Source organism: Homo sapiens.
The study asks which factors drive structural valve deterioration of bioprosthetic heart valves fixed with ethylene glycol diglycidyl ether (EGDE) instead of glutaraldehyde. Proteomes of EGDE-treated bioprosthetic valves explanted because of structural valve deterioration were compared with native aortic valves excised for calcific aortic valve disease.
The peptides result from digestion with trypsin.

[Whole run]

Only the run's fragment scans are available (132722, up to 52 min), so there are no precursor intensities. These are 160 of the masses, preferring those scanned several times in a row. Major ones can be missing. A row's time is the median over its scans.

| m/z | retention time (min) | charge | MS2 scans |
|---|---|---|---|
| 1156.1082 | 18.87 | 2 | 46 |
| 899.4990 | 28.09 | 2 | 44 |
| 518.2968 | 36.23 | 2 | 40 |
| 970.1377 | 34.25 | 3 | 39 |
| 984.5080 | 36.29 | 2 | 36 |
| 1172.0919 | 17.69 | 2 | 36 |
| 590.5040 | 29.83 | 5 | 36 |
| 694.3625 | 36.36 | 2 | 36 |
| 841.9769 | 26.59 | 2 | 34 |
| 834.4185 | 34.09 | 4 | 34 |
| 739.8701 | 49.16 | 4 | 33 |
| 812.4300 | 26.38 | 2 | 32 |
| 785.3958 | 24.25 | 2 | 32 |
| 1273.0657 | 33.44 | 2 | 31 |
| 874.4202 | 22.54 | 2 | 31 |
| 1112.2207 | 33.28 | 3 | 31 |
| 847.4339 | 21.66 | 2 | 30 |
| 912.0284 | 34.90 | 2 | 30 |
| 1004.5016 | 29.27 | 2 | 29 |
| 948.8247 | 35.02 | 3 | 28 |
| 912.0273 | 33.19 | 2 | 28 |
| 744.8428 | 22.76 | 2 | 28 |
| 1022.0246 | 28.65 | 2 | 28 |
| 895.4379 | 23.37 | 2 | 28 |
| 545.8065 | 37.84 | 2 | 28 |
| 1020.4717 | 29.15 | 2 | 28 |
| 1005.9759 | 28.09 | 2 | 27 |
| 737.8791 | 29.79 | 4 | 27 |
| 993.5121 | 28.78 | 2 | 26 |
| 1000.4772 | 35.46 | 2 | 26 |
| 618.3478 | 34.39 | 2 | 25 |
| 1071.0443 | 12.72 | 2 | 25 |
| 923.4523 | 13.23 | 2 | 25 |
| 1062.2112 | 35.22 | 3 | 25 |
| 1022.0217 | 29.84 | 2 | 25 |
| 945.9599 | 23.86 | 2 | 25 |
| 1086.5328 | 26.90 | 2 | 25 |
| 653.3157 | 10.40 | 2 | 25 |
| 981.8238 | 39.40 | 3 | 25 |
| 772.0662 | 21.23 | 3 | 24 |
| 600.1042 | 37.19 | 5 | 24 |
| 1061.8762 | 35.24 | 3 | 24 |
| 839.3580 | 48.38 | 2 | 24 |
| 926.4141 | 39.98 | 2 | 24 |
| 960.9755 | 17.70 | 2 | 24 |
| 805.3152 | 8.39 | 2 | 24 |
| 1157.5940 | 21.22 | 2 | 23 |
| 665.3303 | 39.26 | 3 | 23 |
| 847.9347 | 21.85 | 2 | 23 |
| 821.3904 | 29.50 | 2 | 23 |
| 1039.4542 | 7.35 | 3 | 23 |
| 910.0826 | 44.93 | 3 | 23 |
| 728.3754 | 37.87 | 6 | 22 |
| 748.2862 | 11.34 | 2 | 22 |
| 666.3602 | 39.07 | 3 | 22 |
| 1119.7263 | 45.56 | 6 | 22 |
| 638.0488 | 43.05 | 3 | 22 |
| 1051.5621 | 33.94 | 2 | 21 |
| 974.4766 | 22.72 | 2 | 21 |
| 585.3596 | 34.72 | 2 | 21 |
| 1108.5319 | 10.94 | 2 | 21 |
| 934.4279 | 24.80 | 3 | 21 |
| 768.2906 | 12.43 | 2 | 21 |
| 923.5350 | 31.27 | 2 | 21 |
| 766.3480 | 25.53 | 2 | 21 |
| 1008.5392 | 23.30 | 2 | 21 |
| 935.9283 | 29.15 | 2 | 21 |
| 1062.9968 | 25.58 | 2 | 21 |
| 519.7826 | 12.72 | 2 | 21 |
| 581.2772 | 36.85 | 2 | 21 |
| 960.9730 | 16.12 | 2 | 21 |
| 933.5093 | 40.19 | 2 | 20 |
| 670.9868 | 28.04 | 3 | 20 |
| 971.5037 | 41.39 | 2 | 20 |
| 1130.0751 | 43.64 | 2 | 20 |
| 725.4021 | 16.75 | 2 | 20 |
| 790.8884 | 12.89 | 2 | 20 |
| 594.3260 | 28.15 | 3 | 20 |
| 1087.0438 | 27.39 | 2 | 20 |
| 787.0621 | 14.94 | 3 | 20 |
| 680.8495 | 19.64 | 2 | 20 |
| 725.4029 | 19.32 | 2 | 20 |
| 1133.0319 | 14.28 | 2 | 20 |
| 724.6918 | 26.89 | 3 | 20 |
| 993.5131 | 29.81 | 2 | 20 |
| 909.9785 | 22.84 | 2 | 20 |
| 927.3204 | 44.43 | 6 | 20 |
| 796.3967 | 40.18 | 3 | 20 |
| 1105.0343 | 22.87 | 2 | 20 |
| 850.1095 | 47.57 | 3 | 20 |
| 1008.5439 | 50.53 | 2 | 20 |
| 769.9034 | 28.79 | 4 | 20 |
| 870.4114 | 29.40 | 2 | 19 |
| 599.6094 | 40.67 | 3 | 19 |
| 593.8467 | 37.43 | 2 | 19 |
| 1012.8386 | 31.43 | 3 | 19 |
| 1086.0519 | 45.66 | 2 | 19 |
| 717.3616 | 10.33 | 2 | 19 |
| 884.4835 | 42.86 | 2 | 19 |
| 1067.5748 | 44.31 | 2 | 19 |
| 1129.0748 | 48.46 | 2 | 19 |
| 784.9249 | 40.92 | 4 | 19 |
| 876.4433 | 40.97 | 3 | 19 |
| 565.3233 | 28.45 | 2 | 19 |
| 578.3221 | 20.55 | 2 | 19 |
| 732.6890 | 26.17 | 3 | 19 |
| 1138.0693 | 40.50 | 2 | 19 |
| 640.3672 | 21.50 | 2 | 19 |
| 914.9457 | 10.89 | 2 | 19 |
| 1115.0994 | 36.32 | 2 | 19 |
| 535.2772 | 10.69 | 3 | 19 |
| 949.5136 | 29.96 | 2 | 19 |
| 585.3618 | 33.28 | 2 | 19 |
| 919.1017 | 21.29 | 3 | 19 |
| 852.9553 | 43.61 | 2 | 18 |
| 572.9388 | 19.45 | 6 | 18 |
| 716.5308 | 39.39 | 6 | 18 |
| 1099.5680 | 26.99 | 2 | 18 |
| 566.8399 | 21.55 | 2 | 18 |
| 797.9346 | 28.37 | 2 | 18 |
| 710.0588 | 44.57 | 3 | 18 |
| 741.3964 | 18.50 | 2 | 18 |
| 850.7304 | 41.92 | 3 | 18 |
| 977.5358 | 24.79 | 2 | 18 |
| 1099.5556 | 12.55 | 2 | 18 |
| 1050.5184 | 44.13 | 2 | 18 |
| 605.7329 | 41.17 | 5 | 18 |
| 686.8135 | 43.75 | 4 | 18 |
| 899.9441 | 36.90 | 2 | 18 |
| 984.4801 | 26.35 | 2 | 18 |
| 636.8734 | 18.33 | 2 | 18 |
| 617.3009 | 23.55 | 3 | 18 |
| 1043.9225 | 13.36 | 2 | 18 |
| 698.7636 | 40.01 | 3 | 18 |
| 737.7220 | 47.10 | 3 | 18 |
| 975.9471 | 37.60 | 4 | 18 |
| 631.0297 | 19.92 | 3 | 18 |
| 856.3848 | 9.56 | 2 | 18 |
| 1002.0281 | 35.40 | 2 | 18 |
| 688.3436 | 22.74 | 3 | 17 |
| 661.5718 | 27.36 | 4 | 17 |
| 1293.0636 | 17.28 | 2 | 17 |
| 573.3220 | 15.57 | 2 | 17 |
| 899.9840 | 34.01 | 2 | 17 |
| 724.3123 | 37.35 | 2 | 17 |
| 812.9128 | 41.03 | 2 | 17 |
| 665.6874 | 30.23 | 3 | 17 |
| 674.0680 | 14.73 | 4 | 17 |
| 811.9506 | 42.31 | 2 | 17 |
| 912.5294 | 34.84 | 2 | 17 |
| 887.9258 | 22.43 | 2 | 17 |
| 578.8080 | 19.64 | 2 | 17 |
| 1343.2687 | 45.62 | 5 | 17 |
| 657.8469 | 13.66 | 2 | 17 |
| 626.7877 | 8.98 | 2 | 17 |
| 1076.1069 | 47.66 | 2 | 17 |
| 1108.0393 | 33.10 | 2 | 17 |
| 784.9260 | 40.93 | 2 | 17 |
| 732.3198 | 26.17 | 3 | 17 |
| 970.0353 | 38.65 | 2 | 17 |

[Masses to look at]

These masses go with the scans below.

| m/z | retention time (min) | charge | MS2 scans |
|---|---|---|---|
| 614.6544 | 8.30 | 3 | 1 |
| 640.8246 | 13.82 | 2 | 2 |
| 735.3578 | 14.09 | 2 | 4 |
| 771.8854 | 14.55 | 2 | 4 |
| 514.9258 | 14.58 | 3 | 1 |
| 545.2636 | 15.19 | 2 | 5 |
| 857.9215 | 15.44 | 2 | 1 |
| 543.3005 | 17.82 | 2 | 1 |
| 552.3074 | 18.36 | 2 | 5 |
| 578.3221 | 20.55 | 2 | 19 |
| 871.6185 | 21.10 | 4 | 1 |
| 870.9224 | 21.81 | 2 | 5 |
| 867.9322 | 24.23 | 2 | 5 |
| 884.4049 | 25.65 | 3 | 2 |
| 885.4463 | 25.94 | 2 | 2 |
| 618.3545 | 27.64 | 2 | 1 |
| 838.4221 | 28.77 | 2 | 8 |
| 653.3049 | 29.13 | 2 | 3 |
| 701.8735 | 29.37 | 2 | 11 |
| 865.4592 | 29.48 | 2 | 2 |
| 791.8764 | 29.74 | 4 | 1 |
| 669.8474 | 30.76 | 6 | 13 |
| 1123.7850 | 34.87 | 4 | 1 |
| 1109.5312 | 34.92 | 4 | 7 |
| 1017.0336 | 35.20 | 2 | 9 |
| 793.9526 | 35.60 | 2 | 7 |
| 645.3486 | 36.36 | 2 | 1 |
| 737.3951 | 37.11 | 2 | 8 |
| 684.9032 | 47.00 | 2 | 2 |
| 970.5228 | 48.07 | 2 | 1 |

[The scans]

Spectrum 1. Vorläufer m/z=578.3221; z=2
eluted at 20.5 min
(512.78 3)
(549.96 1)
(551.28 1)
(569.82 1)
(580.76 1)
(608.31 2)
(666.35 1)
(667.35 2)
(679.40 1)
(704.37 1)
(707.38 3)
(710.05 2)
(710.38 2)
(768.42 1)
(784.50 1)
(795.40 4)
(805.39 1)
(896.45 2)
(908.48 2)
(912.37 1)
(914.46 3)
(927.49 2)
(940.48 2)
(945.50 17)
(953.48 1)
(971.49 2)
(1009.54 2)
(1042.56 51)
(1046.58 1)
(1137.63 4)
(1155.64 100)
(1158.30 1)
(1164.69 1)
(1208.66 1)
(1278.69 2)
Plausible peptides:
* LPPSRDELTK 0.99
Interpreted peaks: 945.50 = y8; 1042.56 = y9 +P; 666.35 = b6; 795.40 = b7 +E; 908.48 = b8 +L; 1009.54 = b9 +T; 927.49 = y8-H2O; 512.78 = y9-H2O++; 1155.64 = precursor

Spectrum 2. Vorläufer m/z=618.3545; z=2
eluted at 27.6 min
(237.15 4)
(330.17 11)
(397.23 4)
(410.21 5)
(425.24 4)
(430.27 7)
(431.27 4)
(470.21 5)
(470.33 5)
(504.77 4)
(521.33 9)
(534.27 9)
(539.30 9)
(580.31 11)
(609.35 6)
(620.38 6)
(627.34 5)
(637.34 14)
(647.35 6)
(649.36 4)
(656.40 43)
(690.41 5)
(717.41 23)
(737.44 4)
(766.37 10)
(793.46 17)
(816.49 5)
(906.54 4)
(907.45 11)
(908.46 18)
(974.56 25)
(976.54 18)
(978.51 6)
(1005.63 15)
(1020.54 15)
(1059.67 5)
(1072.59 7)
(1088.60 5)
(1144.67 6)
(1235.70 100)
Plausible peptides:
* TEVIHGEPIIK 0.99
Interpreted peaks: 470.33 = y4; 656.40 = y6 +GE; 793.46 = y7 +H; 397.23 = y7++; 906.54 = y8 +I; 1005.63 = y9 +V; 330.17 = b3 +TEV; 580.31 = b5 +IH; 637.34 = b6 +G; 766.37 = b7 +E; 425.24 = b4-H2O; 609.35 = precursor-H2O++; 1235.70 = precursor

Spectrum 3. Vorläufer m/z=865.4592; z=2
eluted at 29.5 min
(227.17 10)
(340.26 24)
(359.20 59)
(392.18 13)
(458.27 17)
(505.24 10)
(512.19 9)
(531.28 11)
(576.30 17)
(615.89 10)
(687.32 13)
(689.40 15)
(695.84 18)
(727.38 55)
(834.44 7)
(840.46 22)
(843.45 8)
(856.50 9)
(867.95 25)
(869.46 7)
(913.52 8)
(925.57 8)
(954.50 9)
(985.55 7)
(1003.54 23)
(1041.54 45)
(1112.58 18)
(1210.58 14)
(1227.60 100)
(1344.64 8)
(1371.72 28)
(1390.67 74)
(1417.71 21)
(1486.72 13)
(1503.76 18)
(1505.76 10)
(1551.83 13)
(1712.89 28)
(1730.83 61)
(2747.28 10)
Plausible peptides:
* LLIYDASNLET(-18.01)GVPSR 0.55
* LLIYDASNLE(-18.01)TGVPSR 0.35
Positional isomers that this scan does not fully resolve.
Interpreted peaks (top candidate): 359.20 = y3 +PSR; 458.27 = y4 +V; 727.38 = y7 +ET(-18.01)G; 840.46 = y8 +L; 954.50 = y9 +N; 1041.54 = y10 +S; 1112.58 = y11 +A; 1227.60 = y12 +D; 1390.67 = y13 +Y; 695.84 = y13++; 1503.76 = y14 +I; 227.17 = b2 +LL; 340.26 = b3 +I; 689.40 = b6 +YDA; 1003.54 = b9 +SNL; 1371.72 = b13; 1210.58 = y12-NH3; 687.32 = y13-NH3++; 1486.72 = y14-NH3; 985.55 = b9-H2O; 392.18 = internal-IYD

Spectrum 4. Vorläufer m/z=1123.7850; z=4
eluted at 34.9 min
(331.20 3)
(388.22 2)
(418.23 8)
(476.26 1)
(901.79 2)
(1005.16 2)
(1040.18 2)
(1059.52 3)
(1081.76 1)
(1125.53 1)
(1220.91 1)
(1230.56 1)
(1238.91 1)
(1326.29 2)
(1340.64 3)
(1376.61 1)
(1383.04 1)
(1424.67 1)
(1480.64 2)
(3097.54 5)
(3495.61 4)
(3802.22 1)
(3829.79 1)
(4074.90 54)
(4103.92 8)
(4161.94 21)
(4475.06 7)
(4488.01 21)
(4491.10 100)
Plausible peptides:
* (+57.02)-INHGILYDEEKYKPFSQVPTGEVFYYSC(+57.02)EYNFVSPSK 0.05
* INH(+57.02)GILYDEEKYKPFSQVPTGEVFYYSC(+57.02)EYNFVSPSK 0.05
* INHGILYDEEK(+57.02)YKPFSQVPTGEVFYYSC(+57.02)EYNFVSPSK 0.05
* INHGILYDEEKYK(+57.02)PFSQVPTGEVFYYSC(+57.02)EYNFVSPSK 0.05
Positional isomers that this scan does not fully resolve.
Interpreted peaks (top candidate): 331.20 = y3 +PSK; 418.23 = y4 +S; 1230.56 = y10; 1480.64 = y12 +YS; 1238.91 = b30+++; 4074.90 = b33 +NFV; 4161.94 = b34 +S

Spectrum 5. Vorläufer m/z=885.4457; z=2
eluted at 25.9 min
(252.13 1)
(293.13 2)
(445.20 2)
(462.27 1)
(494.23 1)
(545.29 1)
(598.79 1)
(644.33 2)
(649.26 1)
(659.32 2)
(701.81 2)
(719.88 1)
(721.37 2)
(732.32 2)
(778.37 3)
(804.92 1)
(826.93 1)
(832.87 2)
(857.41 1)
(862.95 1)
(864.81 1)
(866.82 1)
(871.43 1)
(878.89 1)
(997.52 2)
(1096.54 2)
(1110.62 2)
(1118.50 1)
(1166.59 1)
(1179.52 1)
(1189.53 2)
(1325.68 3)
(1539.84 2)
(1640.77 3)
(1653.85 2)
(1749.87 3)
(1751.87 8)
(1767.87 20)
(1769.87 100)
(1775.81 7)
Plausible peptides:
* DNSKNTLYLQMSSLR 0.90
Interpreted peaks: 462.27 = y4; 721.37 = y6 +QM; 997.52 = y8 +YL; 1325.68 = y11 +NTL; 445.20 = b4

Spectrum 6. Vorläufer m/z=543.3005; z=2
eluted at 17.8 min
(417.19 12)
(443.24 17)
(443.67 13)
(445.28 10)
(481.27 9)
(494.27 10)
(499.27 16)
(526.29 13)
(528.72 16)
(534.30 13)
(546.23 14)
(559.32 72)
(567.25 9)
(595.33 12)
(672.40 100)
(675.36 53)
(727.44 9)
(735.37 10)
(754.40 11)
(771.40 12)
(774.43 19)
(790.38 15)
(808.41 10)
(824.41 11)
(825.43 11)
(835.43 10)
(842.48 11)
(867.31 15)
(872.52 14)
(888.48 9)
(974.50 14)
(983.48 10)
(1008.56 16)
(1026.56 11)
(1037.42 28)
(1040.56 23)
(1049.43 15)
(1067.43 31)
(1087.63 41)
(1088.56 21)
Plausible peptides:
* S(-18.01)SGSLLNNAIK 0.20
* SS(-18.01)GSLLNNAIK 0.20
Positional isomers that this scan does not fully resolve.
Interpreted peaks (top candidate): 445.28 = y4; 559.32 = y5 +N; 672.40 = y6 +L; 872.52 = y8 +SL; 808.41 = b9-H2O; 534.30 = precursor-H2O++

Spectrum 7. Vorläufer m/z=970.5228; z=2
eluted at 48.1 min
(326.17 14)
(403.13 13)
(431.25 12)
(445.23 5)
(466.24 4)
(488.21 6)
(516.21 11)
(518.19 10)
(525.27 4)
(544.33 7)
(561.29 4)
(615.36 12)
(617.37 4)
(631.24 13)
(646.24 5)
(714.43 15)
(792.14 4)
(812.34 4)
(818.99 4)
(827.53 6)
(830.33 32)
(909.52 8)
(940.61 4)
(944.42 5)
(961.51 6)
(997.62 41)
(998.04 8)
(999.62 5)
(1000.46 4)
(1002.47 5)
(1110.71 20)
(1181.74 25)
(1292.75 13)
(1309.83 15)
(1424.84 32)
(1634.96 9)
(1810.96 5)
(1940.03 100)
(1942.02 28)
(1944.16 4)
Plausible peptides:
* MACPLDQAIGLLVAIFHK 0.90
Interpreted peaks: 544.33 = y4; 615.36 = y5 +A; 714.43 = y6 +V; 827.53 = y7 +L; 940.61 = y8 +L; 997.62 = y9 +G; 1110.71 = y10 +I; 1181.74 = y11 +A; 1309.83 = y12 +Q; 1424.84 = y13 +D; 1634.96 = y15 +PL; 1000.46 = b10; 812.34 = b8-H2O; 961.51 = precursor-H2O++; 326.17 = internal-PLD; 525.27 = internal-PLDQA

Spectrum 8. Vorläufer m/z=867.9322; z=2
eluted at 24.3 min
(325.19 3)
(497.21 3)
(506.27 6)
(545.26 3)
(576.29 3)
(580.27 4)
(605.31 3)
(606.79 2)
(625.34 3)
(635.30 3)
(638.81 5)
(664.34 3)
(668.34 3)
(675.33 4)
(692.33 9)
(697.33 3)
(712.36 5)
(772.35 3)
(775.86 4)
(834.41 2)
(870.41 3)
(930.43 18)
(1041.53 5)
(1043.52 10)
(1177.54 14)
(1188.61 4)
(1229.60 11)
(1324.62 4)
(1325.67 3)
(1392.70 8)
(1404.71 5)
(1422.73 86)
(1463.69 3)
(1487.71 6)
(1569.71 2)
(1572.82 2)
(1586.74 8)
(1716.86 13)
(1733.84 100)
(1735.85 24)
Plausible peptides:
* ALSAYWIASHTTEER 0.90
Interpreted peaks: 635.30 = y5; 772.35 = y6 +H; 930.43 = y8 +AS; 1043.52 = y9 +I; 1229.60 = y10 +W; 1463.69 = y12 +AY; 775.86 = y13++ +S; 506.27 = b5; 692.33 = b6 +W; 606.79 = y10-NH3++; 325.19 = b4-H2O; 664.34 = a6

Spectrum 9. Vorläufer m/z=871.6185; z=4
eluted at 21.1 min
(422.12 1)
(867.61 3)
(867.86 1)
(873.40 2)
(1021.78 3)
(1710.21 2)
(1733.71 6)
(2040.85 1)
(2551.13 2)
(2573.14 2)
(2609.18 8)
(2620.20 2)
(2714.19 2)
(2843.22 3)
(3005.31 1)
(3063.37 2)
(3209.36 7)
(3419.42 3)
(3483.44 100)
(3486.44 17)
Plausible peptides:
* C(+57.02)NM(+15.99)GYEYSERGDAVC(+57.02)TESGWRPLPSC(+57.02)EEK 0.60
Interpreted peaks: 3005.31 = y25; 3209.36 = y27 +M(+15.99)G; 422.12 = b3 +C(+57.02)NM(+15.99); 3483.44 = precursor

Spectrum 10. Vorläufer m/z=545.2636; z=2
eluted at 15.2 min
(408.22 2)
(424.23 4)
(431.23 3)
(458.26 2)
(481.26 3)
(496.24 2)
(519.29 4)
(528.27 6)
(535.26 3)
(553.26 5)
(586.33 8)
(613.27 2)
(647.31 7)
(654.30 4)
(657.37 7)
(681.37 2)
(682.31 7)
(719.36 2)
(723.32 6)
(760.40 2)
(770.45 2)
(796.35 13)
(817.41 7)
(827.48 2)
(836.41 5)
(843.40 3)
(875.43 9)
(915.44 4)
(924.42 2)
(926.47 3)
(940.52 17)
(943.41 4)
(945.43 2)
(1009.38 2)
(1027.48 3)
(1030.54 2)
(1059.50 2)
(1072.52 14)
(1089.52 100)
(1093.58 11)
Plausible peptides:
* GVPGPEGEPGPP 0.75
Interpreted peaks: 496.24 = y5; 553.26 = y6 +G; 682.31 = y7 +E; 408.22 = b5; 723.32 = b8 +EGE; 915.44 = y10-H2O; 1089.52 = precursor

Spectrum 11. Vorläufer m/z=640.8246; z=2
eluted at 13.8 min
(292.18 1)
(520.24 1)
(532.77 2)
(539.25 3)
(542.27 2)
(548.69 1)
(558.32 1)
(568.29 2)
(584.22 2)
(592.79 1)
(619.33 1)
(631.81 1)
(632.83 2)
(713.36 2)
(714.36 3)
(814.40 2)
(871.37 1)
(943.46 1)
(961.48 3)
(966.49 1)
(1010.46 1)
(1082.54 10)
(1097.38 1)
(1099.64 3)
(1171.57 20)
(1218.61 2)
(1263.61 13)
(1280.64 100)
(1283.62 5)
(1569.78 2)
Plausible peptides:
* HS(-18.01)IFTPETNPR 0.40
Interpreted peaks: 713.36 = y6; 814.40 = y7 +T; 961.48 = y8 +F; 568.29 = b5; 943.46 = y8-H2O; 292.18 = a3; 631.81 = precursor-H2O++; 1280.64 = precursor

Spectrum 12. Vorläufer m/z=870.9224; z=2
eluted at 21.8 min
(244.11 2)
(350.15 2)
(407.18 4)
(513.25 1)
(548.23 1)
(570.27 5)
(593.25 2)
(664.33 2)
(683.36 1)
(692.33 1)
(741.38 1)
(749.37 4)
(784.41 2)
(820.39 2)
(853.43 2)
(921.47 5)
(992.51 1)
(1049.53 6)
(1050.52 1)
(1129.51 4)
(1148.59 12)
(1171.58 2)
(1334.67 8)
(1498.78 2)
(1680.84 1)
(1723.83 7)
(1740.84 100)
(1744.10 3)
Plausible peptides: not identified

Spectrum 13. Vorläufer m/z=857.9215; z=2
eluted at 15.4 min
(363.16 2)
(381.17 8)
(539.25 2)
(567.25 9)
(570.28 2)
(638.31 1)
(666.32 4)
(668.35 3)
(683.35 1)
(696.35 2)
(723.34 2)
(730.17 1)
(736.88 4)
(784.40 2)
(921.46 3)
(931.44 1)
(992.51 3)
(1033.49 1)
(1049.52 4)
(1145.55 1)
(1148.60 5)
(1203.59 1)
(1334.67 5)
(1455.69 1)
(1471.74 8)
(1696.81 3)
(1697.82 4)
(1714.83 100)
Plausible peptides:
* GWHWVGAHTLGHNSR 0.99
Interpreted peaks: 570.28 = y5; 683.35 = y6 +L; 784.40 = y7 +T; 921.46 = y8 +H; 992.51 = y9 +A; 1049.52 = y10 +G; 1148.60 = y11 +V; 1334.67 = y12 +W; 1471.74 = y13 +H; 381.17 = b3 +GWH; 567.25 = b4 +W; 666.32 = b5 +V; 723.34 = b6 +G; 931.44 = b8 +AH; 1145.55 = b10 +TL; 363.16 = b3-H2O; 539.25 = a4; 1714.83 = precursor

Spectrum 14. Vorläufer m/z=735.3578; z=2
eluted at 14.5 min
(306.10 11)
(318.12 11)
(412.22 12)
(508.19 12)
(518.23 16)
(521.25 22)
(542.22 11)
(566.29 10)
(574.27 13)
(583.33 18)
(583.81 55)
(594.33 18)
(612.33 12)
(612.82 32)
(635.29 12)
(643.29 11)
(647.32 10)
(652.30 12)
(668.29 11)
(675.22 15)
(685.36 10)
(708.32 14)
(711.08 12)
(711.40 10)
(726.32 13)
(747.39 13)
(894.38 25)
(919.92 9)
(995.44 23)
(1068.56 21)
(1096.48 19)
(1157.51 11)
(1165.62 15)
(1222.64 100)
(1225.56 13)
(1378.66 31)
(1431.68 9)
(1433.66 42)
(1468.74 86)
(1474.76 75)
Plausible peptides:
* SC(+57.02)GPPPQLSNGEVK 0.60
Interpreted peaks: 1068.56 = y10; 1165.62 = y11 +P; 1222.64 = y12 +G

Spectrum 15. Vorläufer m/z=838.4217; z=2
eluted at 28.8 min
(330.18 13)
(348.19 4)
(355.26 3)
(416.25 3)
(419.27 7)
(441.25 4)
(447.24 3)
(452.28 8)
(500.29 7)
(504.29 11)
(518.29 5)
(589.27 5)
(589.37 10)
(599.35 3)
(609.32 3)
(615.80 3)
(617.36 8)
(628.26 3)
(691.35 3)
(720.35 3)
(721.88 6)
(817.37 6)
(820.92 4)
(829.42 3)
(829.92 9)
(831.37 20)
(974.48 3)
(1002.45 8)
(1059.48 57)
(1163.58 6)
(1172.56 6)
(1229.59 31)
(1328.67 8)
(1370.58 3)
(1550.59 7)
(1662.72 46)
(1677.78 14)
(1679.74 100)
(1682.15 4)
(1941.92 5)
Plausible peptides:
* FSLVGIGGQDLNEGNR 0.99
Interpreted peaks: 589.27 = y5; 817.37 = y7 +DL; 1002.45 = y9 +GQ; 1059.48 = y10 +G; 1172.56 = y11 +I; 1229.59 = y12 +G; 1328.67 = y13 +V; 348.19 = b3 +FSL; 504.29 = b5 +VG; 617.36 = b6 +I; 974.48 = b10; 330.18 = b3-H2O; 599.35 = b6-H2O; 589.37 = a6; 829.42 = precursor-H2O++; 829.92 = precursor-NH3++

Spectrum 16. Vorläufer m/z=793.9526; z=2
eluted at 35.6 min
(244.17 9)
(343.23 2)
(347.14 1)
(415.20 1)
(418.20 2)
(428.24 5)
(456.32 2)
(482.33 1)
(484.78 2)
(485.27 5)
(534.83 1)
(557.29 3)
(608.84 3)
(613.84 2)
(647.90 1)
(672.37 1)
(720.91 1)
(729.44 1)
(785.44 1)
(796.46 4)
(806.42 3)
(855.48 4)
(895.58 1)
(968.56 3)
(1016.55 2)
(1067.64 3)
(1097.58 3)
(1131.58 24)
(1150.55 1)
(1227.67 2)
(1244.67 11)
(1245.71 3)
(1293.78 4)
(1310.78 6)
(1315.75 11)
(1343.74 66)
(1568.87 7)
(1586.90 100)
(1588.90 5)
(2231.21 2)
Plausible peptides:
* EFPYRIPLDLVPK 0.99
Interpreted peaks: 244.17 = y2 +PK; 343.23 = y3 +V; 456.32 = y4 +L; 1310.78 = y11; 729.44 = y12++ +F; 806.42 = b6; 1016.55 = b8 +PL; 1131.58 = b9 +D; 1244.67 = b10 +L; 1343.74 = b11 +V; 672.37 = b11++; 720.91 = y12-NH3++; 557.29 = b9-H2O++; 613.84 = b10-H2O++; 1315.75 = a11; 785.44 = precursor-NH3++; 1586.90 = precursor

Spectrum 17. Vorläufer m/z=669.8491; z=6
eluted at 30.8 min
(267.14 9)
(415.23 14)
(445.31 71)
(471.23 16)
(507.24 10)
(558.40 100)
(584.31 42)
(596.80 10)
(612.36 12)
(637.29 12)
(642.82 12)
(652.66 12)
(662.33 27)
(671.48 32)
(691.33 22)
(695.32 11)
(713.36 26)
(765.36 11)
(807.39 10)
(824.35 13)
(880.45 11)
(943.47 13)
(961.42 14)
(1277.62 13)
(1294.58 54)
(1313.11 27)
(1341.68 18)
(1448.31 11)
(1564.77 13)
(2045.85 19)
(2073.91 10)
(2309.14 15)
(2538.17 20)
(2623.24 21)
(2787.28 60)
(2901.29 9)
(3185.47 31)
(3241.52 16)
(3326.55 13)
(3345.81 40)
Plausible peptides:
* SFVHLEPMSHELPC(+57.02)GHTQTVQAHYILNGGTLLGLKK selected as M+1 0.75
* SFVHLEPMSHELPC(+57.02)GHTQTVQAHYILN(+0.98)GGTLLGLKK 0.10
Interpreted peaks (top candidate): 445.31 = y4; 558.40 = y5 +L; 671.48 = y6 +L; 471.23 = b4; 584.31 = b5 +L; 713.36 = b6 +E; 1294.58 = b11; 2787.28 = b24; 3241.52 = b29; 695.32 = internal-PMSHEL

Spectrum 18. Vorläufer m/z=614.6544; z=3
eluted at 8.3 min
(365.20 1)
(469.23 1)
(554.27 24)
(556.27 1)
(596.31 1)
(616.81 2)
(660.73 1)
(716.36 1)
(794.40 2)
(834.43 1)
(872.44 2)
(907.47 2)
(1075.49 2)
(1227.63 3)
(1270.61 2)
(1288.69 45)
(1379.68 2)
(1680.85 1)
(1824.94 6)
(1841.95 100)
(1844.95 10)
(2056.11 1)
Plausible peptides:
* RNPADPQRIPSNPSHR 0.90
Interpreted peaks: 794.40 = y7; 907.47 = y8 +I; 1288.69 = y11 +PQR; 554.27 = b5; 834.43 = b15++; 1841.95 = precursor

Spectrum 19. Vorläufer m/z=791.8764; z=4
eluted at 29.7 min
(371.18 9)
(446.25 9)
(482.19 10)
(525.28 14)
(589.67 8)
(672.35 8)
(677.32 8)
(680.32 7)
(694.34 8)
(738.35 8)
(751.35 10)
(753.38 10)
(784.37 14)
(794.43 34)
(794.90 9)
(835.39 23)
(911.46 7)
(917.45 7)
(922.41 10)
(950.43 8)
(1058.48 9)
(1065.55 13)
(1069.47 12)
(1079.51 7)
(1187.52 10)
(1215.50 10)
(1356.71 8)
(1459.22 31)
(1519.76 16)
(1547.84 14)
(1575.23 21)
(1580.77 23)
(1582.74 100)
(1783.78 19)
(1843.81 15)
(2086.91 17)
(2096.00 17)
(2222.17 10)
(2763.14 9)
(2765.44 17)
Plausible peptides:
* C(+57.02)SPHLVLSALTSDNHGATYAFSGTHYW(+15.99)R 0.30
* C(+57.02)SPHLVLSALTSDNHGATYAFSGTH(+15.99)YWR 0.10
Positional isomers that this scan does not fully resolve.
Interpreted peaks (top candidate): 677.32 = y4; 835.39 = y6 +GT; 922.41 = y7 +S; 1069.47 = y8 +F; 738.35 = y12++; 1783.78 = y15 +NHG; 2086.91 = y18 +TSD; 1459.22 = y26++; 482.19 = b4; 694.34 = b6 +LV; 2096.00 = b20; 1582.74 = precursor++

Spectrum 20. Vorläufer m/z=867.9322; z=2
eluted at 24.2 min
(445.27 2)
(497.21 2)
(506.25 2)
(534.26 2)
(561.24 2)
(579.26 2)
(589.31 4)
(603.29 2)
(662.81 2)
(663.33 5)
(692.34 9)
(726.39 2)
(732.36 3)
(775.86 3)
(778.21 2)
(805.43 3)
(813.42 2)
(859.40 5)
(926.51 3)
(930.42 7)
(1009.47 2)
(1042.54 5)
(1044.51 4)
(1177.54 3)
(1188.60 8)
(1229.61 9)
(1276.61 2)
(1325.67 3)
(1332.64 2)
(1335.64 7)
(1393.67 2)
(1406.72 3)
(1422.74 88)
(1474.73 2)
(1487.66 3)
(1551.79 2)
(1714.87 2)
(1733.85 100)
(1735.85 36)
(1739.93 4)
The same precursor as scan 8 and at about the same time. The peaks in common include scan 8's b6, y8, y10 and y13++.
Plausible peptides:
* ALSAYWIASHTTEER 0.70
Interpreted peaks: 534.26 = y4; 859.40 = y7 +SHT; 930.42 = y8 +A; 1229.61 = y10 +WI; 732.36 = y12++ +AY; 775.86 = y13++ +S; 692.34 = b6; 805.43 = b7 +I

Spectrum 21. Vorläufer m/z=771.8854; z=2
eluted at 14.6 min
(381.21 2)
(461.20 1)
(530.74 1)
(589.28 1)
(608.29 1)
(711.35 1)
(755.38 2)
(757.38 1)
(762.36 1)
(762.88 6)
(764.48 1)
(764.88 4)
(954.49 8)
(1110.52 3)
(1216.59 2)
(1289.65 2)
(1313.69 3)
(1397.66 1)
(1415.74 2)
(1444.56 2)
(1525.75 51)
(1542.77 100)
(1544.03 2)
Plausible peptides:
* QTAC(+57.02)KPEIAYAYK 0.60
Interpreted peaks: 381.21 = y3 +AYK; 954.49 = y8; 589.28 = b5; 1397.66 = y12-NH3; 608.29 = b11-H2O++; 762.88 = precursor-H2O++; 1542.77 = precursor

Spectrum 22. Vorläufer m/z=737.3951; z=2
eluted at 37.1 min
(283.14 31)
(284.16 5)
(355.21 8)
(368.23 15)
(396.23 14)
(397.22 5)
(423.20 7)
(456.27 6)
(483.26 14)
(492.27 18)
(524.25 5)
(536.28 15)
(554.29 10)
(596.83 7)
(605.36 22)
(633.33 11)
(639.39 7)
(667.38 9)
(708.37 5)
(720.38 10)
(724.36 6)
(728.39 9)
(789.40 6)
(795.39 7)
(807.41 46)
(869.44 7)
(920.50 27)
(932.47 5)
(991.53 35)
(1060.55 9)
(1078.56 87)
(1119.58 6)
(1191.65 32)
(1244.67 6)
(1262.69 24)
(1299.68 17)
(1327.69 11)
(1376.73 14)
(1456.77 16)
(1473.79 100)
Plausible peptides:
* PNALSALSDLHAHK 0.99
Interpreted peaks: 355.21 = y3 +AHK; 492.27 = y4 +H; 605.36 = y5 +L; 720.38 = y6 +D; 807.41 = y7 +S; 920.50 = y8 +L; 991.53 = y9 +A; 1078.56 = y10 +S; 1191.65 = y11 +L; 1262.69 = y12 +A; 1376.73 = y13 +N; 283.14 = b3 +PNA; 396.23 = b4 +L; 483.26 = b5 +S; 554.29 = b6 +A; 667.38 = b7 +L; 869.44 = b9 +SD; 1119.58 = b11 +LH; 1327.69 = b13 +AH; 789.40 = y7-H2O; 1060.55 = y10-H2O; 1244.67 = y12-H2O; 536.28 = b6-H2O; 368.23 = a4; 639.39 = a7; 1299.68 = a13; 728.39 = precursor-H2O++; 1473.79 = precursor

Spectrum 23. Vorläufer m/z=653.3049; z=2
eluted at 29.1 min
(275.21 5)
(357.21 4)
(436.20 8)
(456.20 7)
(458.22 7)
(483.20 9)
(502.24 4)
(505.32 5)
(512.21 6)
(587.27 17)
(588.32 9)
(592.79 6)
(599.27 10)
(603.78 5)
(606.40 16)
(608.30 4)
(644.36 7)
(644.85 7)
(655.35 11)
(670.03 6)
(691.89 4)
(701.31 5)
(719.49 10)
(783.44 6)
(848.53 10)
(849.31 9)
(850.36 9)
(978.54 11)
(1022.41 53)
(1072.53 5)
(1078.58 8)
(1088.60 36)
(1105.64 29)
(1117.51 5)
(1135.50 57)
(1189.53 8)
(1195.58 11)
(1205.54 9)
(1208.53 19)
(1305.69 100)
Plausible peptides:
* VALGDGGHYTC(+57.02)R 0.99
Interpreted peaks: 436.20 = y3 +TC(+57.02)R; 599.27 = y4 +Y; 850.36 = y7 +GGH; 483.20 = y8++ +D; 1022.41 = y9 +G; 1135.50 = y10 +L; 603.78 = y11++ +A; 1189.53 = y11-NH3

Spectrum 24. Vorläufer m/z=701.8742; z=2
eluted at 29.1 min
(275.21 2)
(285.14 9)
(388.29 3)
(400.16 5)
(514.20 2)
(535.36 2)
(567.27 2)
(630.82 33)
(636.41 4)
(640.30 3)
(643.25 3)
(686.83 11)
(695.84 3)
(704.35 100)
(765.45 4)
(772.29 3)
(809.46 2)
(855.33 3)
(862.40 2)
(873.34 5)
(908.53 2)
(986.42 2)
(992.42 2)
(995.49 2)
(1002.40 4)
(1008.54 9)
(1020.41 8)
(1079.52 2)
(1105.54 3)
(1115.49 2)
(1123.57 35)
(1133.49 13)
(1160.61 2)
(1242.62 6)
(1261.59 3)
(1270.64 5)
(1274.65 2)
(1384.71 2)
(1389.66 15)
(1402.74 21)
Plausible peptides: none found

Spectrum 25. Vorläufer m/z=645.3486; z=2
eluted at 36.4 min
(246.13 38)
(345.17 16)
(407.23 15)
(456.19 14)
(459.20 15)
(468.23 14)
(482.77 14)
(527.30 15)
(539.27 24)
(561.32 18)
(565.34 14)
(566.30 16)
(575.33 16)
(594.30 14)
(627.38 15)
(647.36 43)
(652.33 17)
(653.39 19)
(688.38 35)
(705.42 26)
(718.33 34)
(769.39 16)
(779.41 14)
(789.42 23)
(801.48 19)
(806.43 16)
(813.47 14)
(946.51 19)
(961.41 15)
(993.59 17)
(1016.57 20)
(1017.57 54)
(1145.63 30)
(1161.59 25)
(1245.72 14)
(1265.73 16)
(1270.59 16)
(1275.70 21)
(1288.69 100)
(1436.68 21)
Plausible peptides:
* C(+57.02)IES(-18.01)LIAVFQK 0.20
* C(+57.02)IE(-18.01)SLIAVFQK 0.15
Positional isomers that this scan does not fully resolve.
Interpreted peaks (top candidate): 705.42 = y6; 1016.57 = y9 +ES(-18.01)L; 565.34 = y10++ +I; 769.39 = b7; 801.48 = y7-NH3; 246.13 = a2

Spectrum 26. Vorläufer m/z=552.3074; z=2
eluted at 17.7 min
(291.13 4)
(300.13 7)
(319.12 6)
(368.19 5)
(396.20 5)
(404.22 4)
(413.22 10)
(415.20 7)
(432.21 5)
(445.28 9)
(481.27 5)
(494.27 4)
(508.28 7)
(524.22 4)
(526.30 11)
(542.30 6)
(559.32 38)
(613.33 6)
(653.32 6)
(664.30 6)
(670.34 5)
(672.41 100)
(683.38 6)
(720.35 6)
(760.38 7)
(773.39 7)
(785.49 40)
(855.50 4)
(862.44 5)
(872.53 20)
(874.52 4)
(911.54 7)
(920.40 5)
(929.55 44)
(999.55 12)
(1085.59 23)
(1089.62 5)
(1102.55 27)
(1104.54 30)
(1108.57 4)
Plausible peptides:
* SSGSLLNNAIK 0.99
Interpreted peaks: 445.28 = y4; 559.32 = y5 +N; 672.41 = y6 +L; 785.49 = y7 +L; 872.53 = y8 +S; 929.55 = y9 +G; 319.12 = b4; 432.21 = b5 +L; 773.39 = b8 +LNN; 542.30 = y5-NH3; 855.50 = y8-NH3; 911.54 = y9-H2O; 999.55 = y10-NH3; 291.13 = a4; 404.22 = a5; 300.13 = internal-NNA; 413.22 = internal-LNNA

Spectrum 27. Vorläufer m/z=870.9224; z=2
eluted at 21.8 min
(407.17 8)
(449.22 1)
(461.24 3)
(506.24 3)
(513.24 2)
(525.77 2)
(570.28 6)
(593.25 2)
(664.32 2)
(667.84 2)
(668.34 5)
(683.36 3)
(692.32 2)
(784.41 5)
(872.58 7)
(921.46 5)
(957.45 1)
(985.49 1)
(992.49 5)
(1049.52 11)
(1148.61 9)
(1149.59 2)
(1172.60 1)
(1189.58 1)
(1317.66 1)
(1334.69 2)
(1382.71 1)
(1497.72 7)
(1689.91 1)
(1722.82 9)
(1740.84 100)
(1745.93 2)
Compared with scan 13, the neutral mass is about 26.00 Da heavier. Shared peaks include that scan's y5, y6, y7, y8, y9, y10, y11 and y12. Moved by the same mass: that scan's b4 to 593.25, b5 to 692.32, b8 to 957.45.
Plausible peptides:
* (+26.02)-GWHWVGAHTLGHNSR 0.70
Interpreted peaks: 570.28 = y5; 683.36 = y6 +L; 784.41 = y7 +T; 921.46 = y8 +H; 461.24 = y8++; 992.49 = y9 +A; 1049.52 = y10 +G; 1148.61 = y11 +V; 1334.69 = y12 +W; 667.84 = y12++; 593.25 = b4; 692.32 = b5 +V; 957.45 = b8 +GAH; 1317.66 = y12-NH3; 1740.84 = precursor

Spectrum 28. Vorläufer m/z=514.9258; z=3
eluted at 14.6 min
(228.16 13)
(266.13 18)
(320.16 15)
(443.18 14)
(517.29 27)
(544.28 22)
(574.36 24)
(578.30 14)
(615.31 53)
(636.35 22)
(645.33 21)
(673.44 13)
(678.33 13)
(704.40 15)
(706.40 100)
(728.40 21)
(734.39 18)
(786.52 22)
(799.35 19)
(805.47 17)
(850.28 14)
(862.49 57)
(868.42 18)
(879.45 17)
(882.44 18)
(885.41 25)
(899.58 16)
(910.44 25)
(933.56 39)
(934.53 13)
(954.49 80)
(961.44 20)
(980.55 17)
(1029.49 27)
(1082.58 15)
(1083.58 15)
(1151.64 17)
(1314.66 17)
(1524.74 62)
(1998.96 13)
Plausible peptides:
* QTAC(+57.02)KPEIAYAYK 0.90
Interpreted peaks: 544.28 = y4; 615.31 = y5 +A; 728.40 = y6 +I; 954.49 = y8 +PE; 1082.58 = y9 +K; 910.44 = b8-H2O; 1083.58 = y9 M+1

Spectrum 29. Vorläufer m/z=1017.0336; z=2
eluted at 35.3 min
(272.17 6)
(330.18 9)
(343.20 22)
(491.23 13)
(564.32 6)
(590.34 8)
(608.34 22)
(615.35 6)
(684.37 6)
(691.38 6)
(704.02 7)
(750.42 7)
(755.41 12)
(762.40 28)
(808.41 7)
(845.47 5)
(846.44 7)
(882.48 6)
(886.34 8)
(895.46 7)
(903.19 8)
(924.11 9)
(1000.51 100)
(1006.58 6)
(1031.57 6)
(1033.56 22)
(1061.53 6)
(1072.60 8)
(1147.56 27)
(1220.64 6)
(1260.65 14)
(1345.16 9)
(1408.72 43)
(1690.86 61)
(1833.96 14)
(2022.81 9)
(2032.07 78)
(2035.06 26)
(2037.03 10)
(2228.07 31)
Plausible peptides:
* TVAAPSVFIFPPSDEQLKS 0.60
Interpreted peaks: 1000.51 = y9; 1147.56 = y10 +F; 1260.65 = y11 +I; 1690.86 = y15; 343.20 = b4; 1033.56 = b10; 608.34 = b7-H2O; 755.41 = b8-H2O; 691.38 = internal-PSVFIF

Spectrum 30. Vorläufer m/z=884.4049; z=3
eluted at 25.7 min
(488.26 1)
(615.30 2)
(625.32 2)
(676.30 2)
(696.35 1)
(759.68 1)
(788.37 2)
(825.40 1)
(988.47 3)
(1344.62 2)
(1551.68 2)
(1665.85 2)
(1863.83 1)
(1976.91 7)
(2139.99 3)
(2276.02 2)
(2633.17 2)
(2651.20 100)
Plausible peptides:
* TC(+57.02)LHYLGEFGEDQIYEAHQQGR 0.90
Interpreted peaks: 488.26 = y4; 625.32 = y5 +H; 696.35 = y6 +A; 825.40 = y7 +E; 988.47 = y8 +Y; 615.30 = y10++ +QI; 1344.62 = y11 +D; 1863.83 = y16; 1976.91 = y17 +L; 2139.99 = y18 +Y; 759.68 = y19+++ +H; 788.37 = b6; 2651.20 = precursor

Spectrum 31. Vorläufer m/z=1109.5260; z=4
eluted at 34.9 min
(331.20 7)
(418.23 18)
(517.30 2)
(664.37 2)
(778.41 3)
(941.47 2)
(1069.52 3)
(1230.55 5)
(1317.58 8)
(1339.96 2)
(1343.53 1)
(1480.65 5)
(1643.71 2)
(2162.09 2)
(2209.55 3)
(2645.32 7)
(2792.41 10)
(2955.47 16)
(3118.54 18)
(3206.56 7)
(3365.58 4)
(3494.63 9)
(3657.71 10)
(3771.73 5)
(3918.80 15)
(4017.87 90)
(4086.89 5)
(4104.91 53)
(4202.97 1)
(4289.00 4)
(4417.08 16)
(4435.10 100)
Plausible peptides:
* INHGILYDEEKYKPFSQVPTGEVFYYSC(+57.02)EYNFVSPSK 0.90
Interpreted peaks: 331.20 = y3 +PSK; 418.23 = y4 +S; 517.30 = y5 +V; 664.37 = y6 +F; 778.41 = y7 +N; 941.47 = y8 +Y; 1230.55 = y10 +C(+57.02)E; 1317.58 = y11 +S; 1480.65 = y12 +Y; 1643.71 = y13 +Y; 2162.09 = b18; 2645.32 = b23; 2792.41 = b24 +F; 2955.47 = b25 +Y; 3118.54 = b26 +Y; 3365.58 = b28 +SC(+57.02); 3494.63 = b29 +E; 3657.71 = b30 +Y; 3771.73 = b31 +N; 3918.80 = b32 +F; 4017.87 = b33 +V; 1339.96 = b33+++; 4104.91 = b34 +S; 4289.00 = b36 +PS; 4086.89 = b34-H2O; 4435.10 = precursor

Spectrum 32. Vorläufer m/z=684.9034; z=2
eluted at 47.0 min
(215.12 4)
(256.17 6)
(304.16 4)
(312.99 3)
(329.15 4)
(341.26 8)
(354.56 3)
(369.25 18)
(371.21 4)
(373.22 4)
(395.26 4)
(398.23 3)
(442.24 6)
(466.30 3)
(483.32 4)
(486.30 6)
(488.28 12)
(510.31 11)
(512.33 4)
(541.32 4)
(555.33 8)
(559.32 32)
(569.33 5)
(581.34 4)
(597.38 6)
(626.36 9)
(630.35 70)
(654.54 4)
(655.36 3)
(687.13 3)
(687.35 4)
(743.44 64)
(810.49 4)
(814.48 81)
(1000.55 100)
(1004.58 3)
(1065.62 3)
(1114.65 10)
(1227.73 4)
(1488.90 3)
Plausible peptides:
* AALLWALAAALER 0.99
Interpreted peaks: 304.16 = y2 +ER; 488.28 = y4 +AL; 559.32 = y5 +A; 630.35 = y6 +A; 743.44 = y7 +L; 814.48 = y8 +A; 1000.55 = y9 +W; 256.17 = b3 +AAL; 369.25 = b4 +L; 555.33 = b5 +W; 626.36 = b6 +A; 810.49 = b8 +LA; 341.26 = a4; 371.21 = internal-LWA; 442.24 = internal-WALA

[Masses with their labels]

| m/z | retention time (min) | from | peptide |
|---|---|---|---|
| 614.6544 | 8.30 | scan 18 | RNPADPQRIPSNPSHR |
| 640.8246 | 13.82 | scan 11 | HS(-18.01)IFTPETNPR (only a guess) |
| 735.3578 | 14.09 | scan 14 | SC(+57.02)GPPPQLSNGEVK (uncertain) |
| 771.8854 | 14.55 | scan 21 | QTAC(+57.02)KPEIAYAYK (uncertain) |
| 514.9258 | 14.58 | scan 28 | QTAC(+57.02)KPEIAYAYK |
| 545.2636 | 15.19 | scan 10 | GVPGPEGEPGPP (uncertain) |
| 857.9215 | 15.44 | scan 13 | GWHWVGAHTLGHNSR |
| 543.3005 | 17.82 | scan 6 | S(-18.01)SGSLLNNAIK (only a guess) |
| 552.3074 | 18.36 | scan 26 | SSGSLLNNAIK |
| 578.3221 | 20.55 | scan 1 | LPPSRDELTK |
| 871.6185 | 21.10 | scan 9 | C(+57.02)NM(+15.99)GYEYSERGDAVC(+57.02)TESGWRPLPSC(+57.02)EEK (uncertain) |
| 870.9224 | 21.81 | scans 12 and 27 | (+26.02)-GWHWVGAHTLGHNSR (uncertain) |
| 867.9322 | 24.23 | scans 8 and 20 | ALSAYWIASHTTEER |
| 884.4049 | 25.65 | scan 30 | TC(+57.02)LHYLGEFGEDQIYEAHQQGR |
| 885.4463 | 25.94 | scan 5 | DNSKNTLYLQMSSLR |
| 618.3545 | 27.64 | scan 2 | TEVIHGEPIIK |
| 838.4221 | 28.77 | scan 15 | FSLVGIGGQDLNEGNR |
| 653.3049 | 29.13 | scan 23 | VALGDGGHYTC(+57.02)R |
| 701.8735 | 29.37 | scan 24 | unlabelled |
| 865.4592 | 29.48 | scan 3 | LLIYDASNLET(-18.01)GVPSR (site uncertain) |
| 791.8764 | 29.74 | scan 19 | C(+57.02)SPHLVLSALTSDNHGATYAFSGTHYW(+15.99)R (only a guess) |
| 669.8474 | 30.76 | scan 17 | SFVHLEPMSHELPC(+57.02)GHTQTVQAHYILNGGTLLGLKK selected as M+1 (modification uncertain) |
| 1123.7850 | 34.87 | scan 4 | (+57.02)-INHGILYDEEKYKPFSQVPTGEVFYYSC(+57.02)EYNFVSPSK (only a guess) |
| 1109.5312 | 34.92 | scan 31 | INHGILYDEEKYKPFSQVPTGEVFYYSC(+57.02)EYNFVSPSK |
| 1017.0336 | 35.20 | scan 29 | TVAAPSVFIFPPSDEQLKS (uncertain) |
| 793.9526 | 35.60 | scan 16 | EFPYRIPLDLVPK |
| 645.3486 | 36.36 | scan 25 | C(+57.02)IES(-18.01)LIAVFQK (only a guess) |
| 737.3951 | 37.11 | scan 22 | PNALSALSDLHAHK |
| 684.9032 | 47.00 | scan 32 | AALLWALAAALER |
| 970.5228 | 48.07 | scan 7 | MACPLDQAIGLLVAIFHK |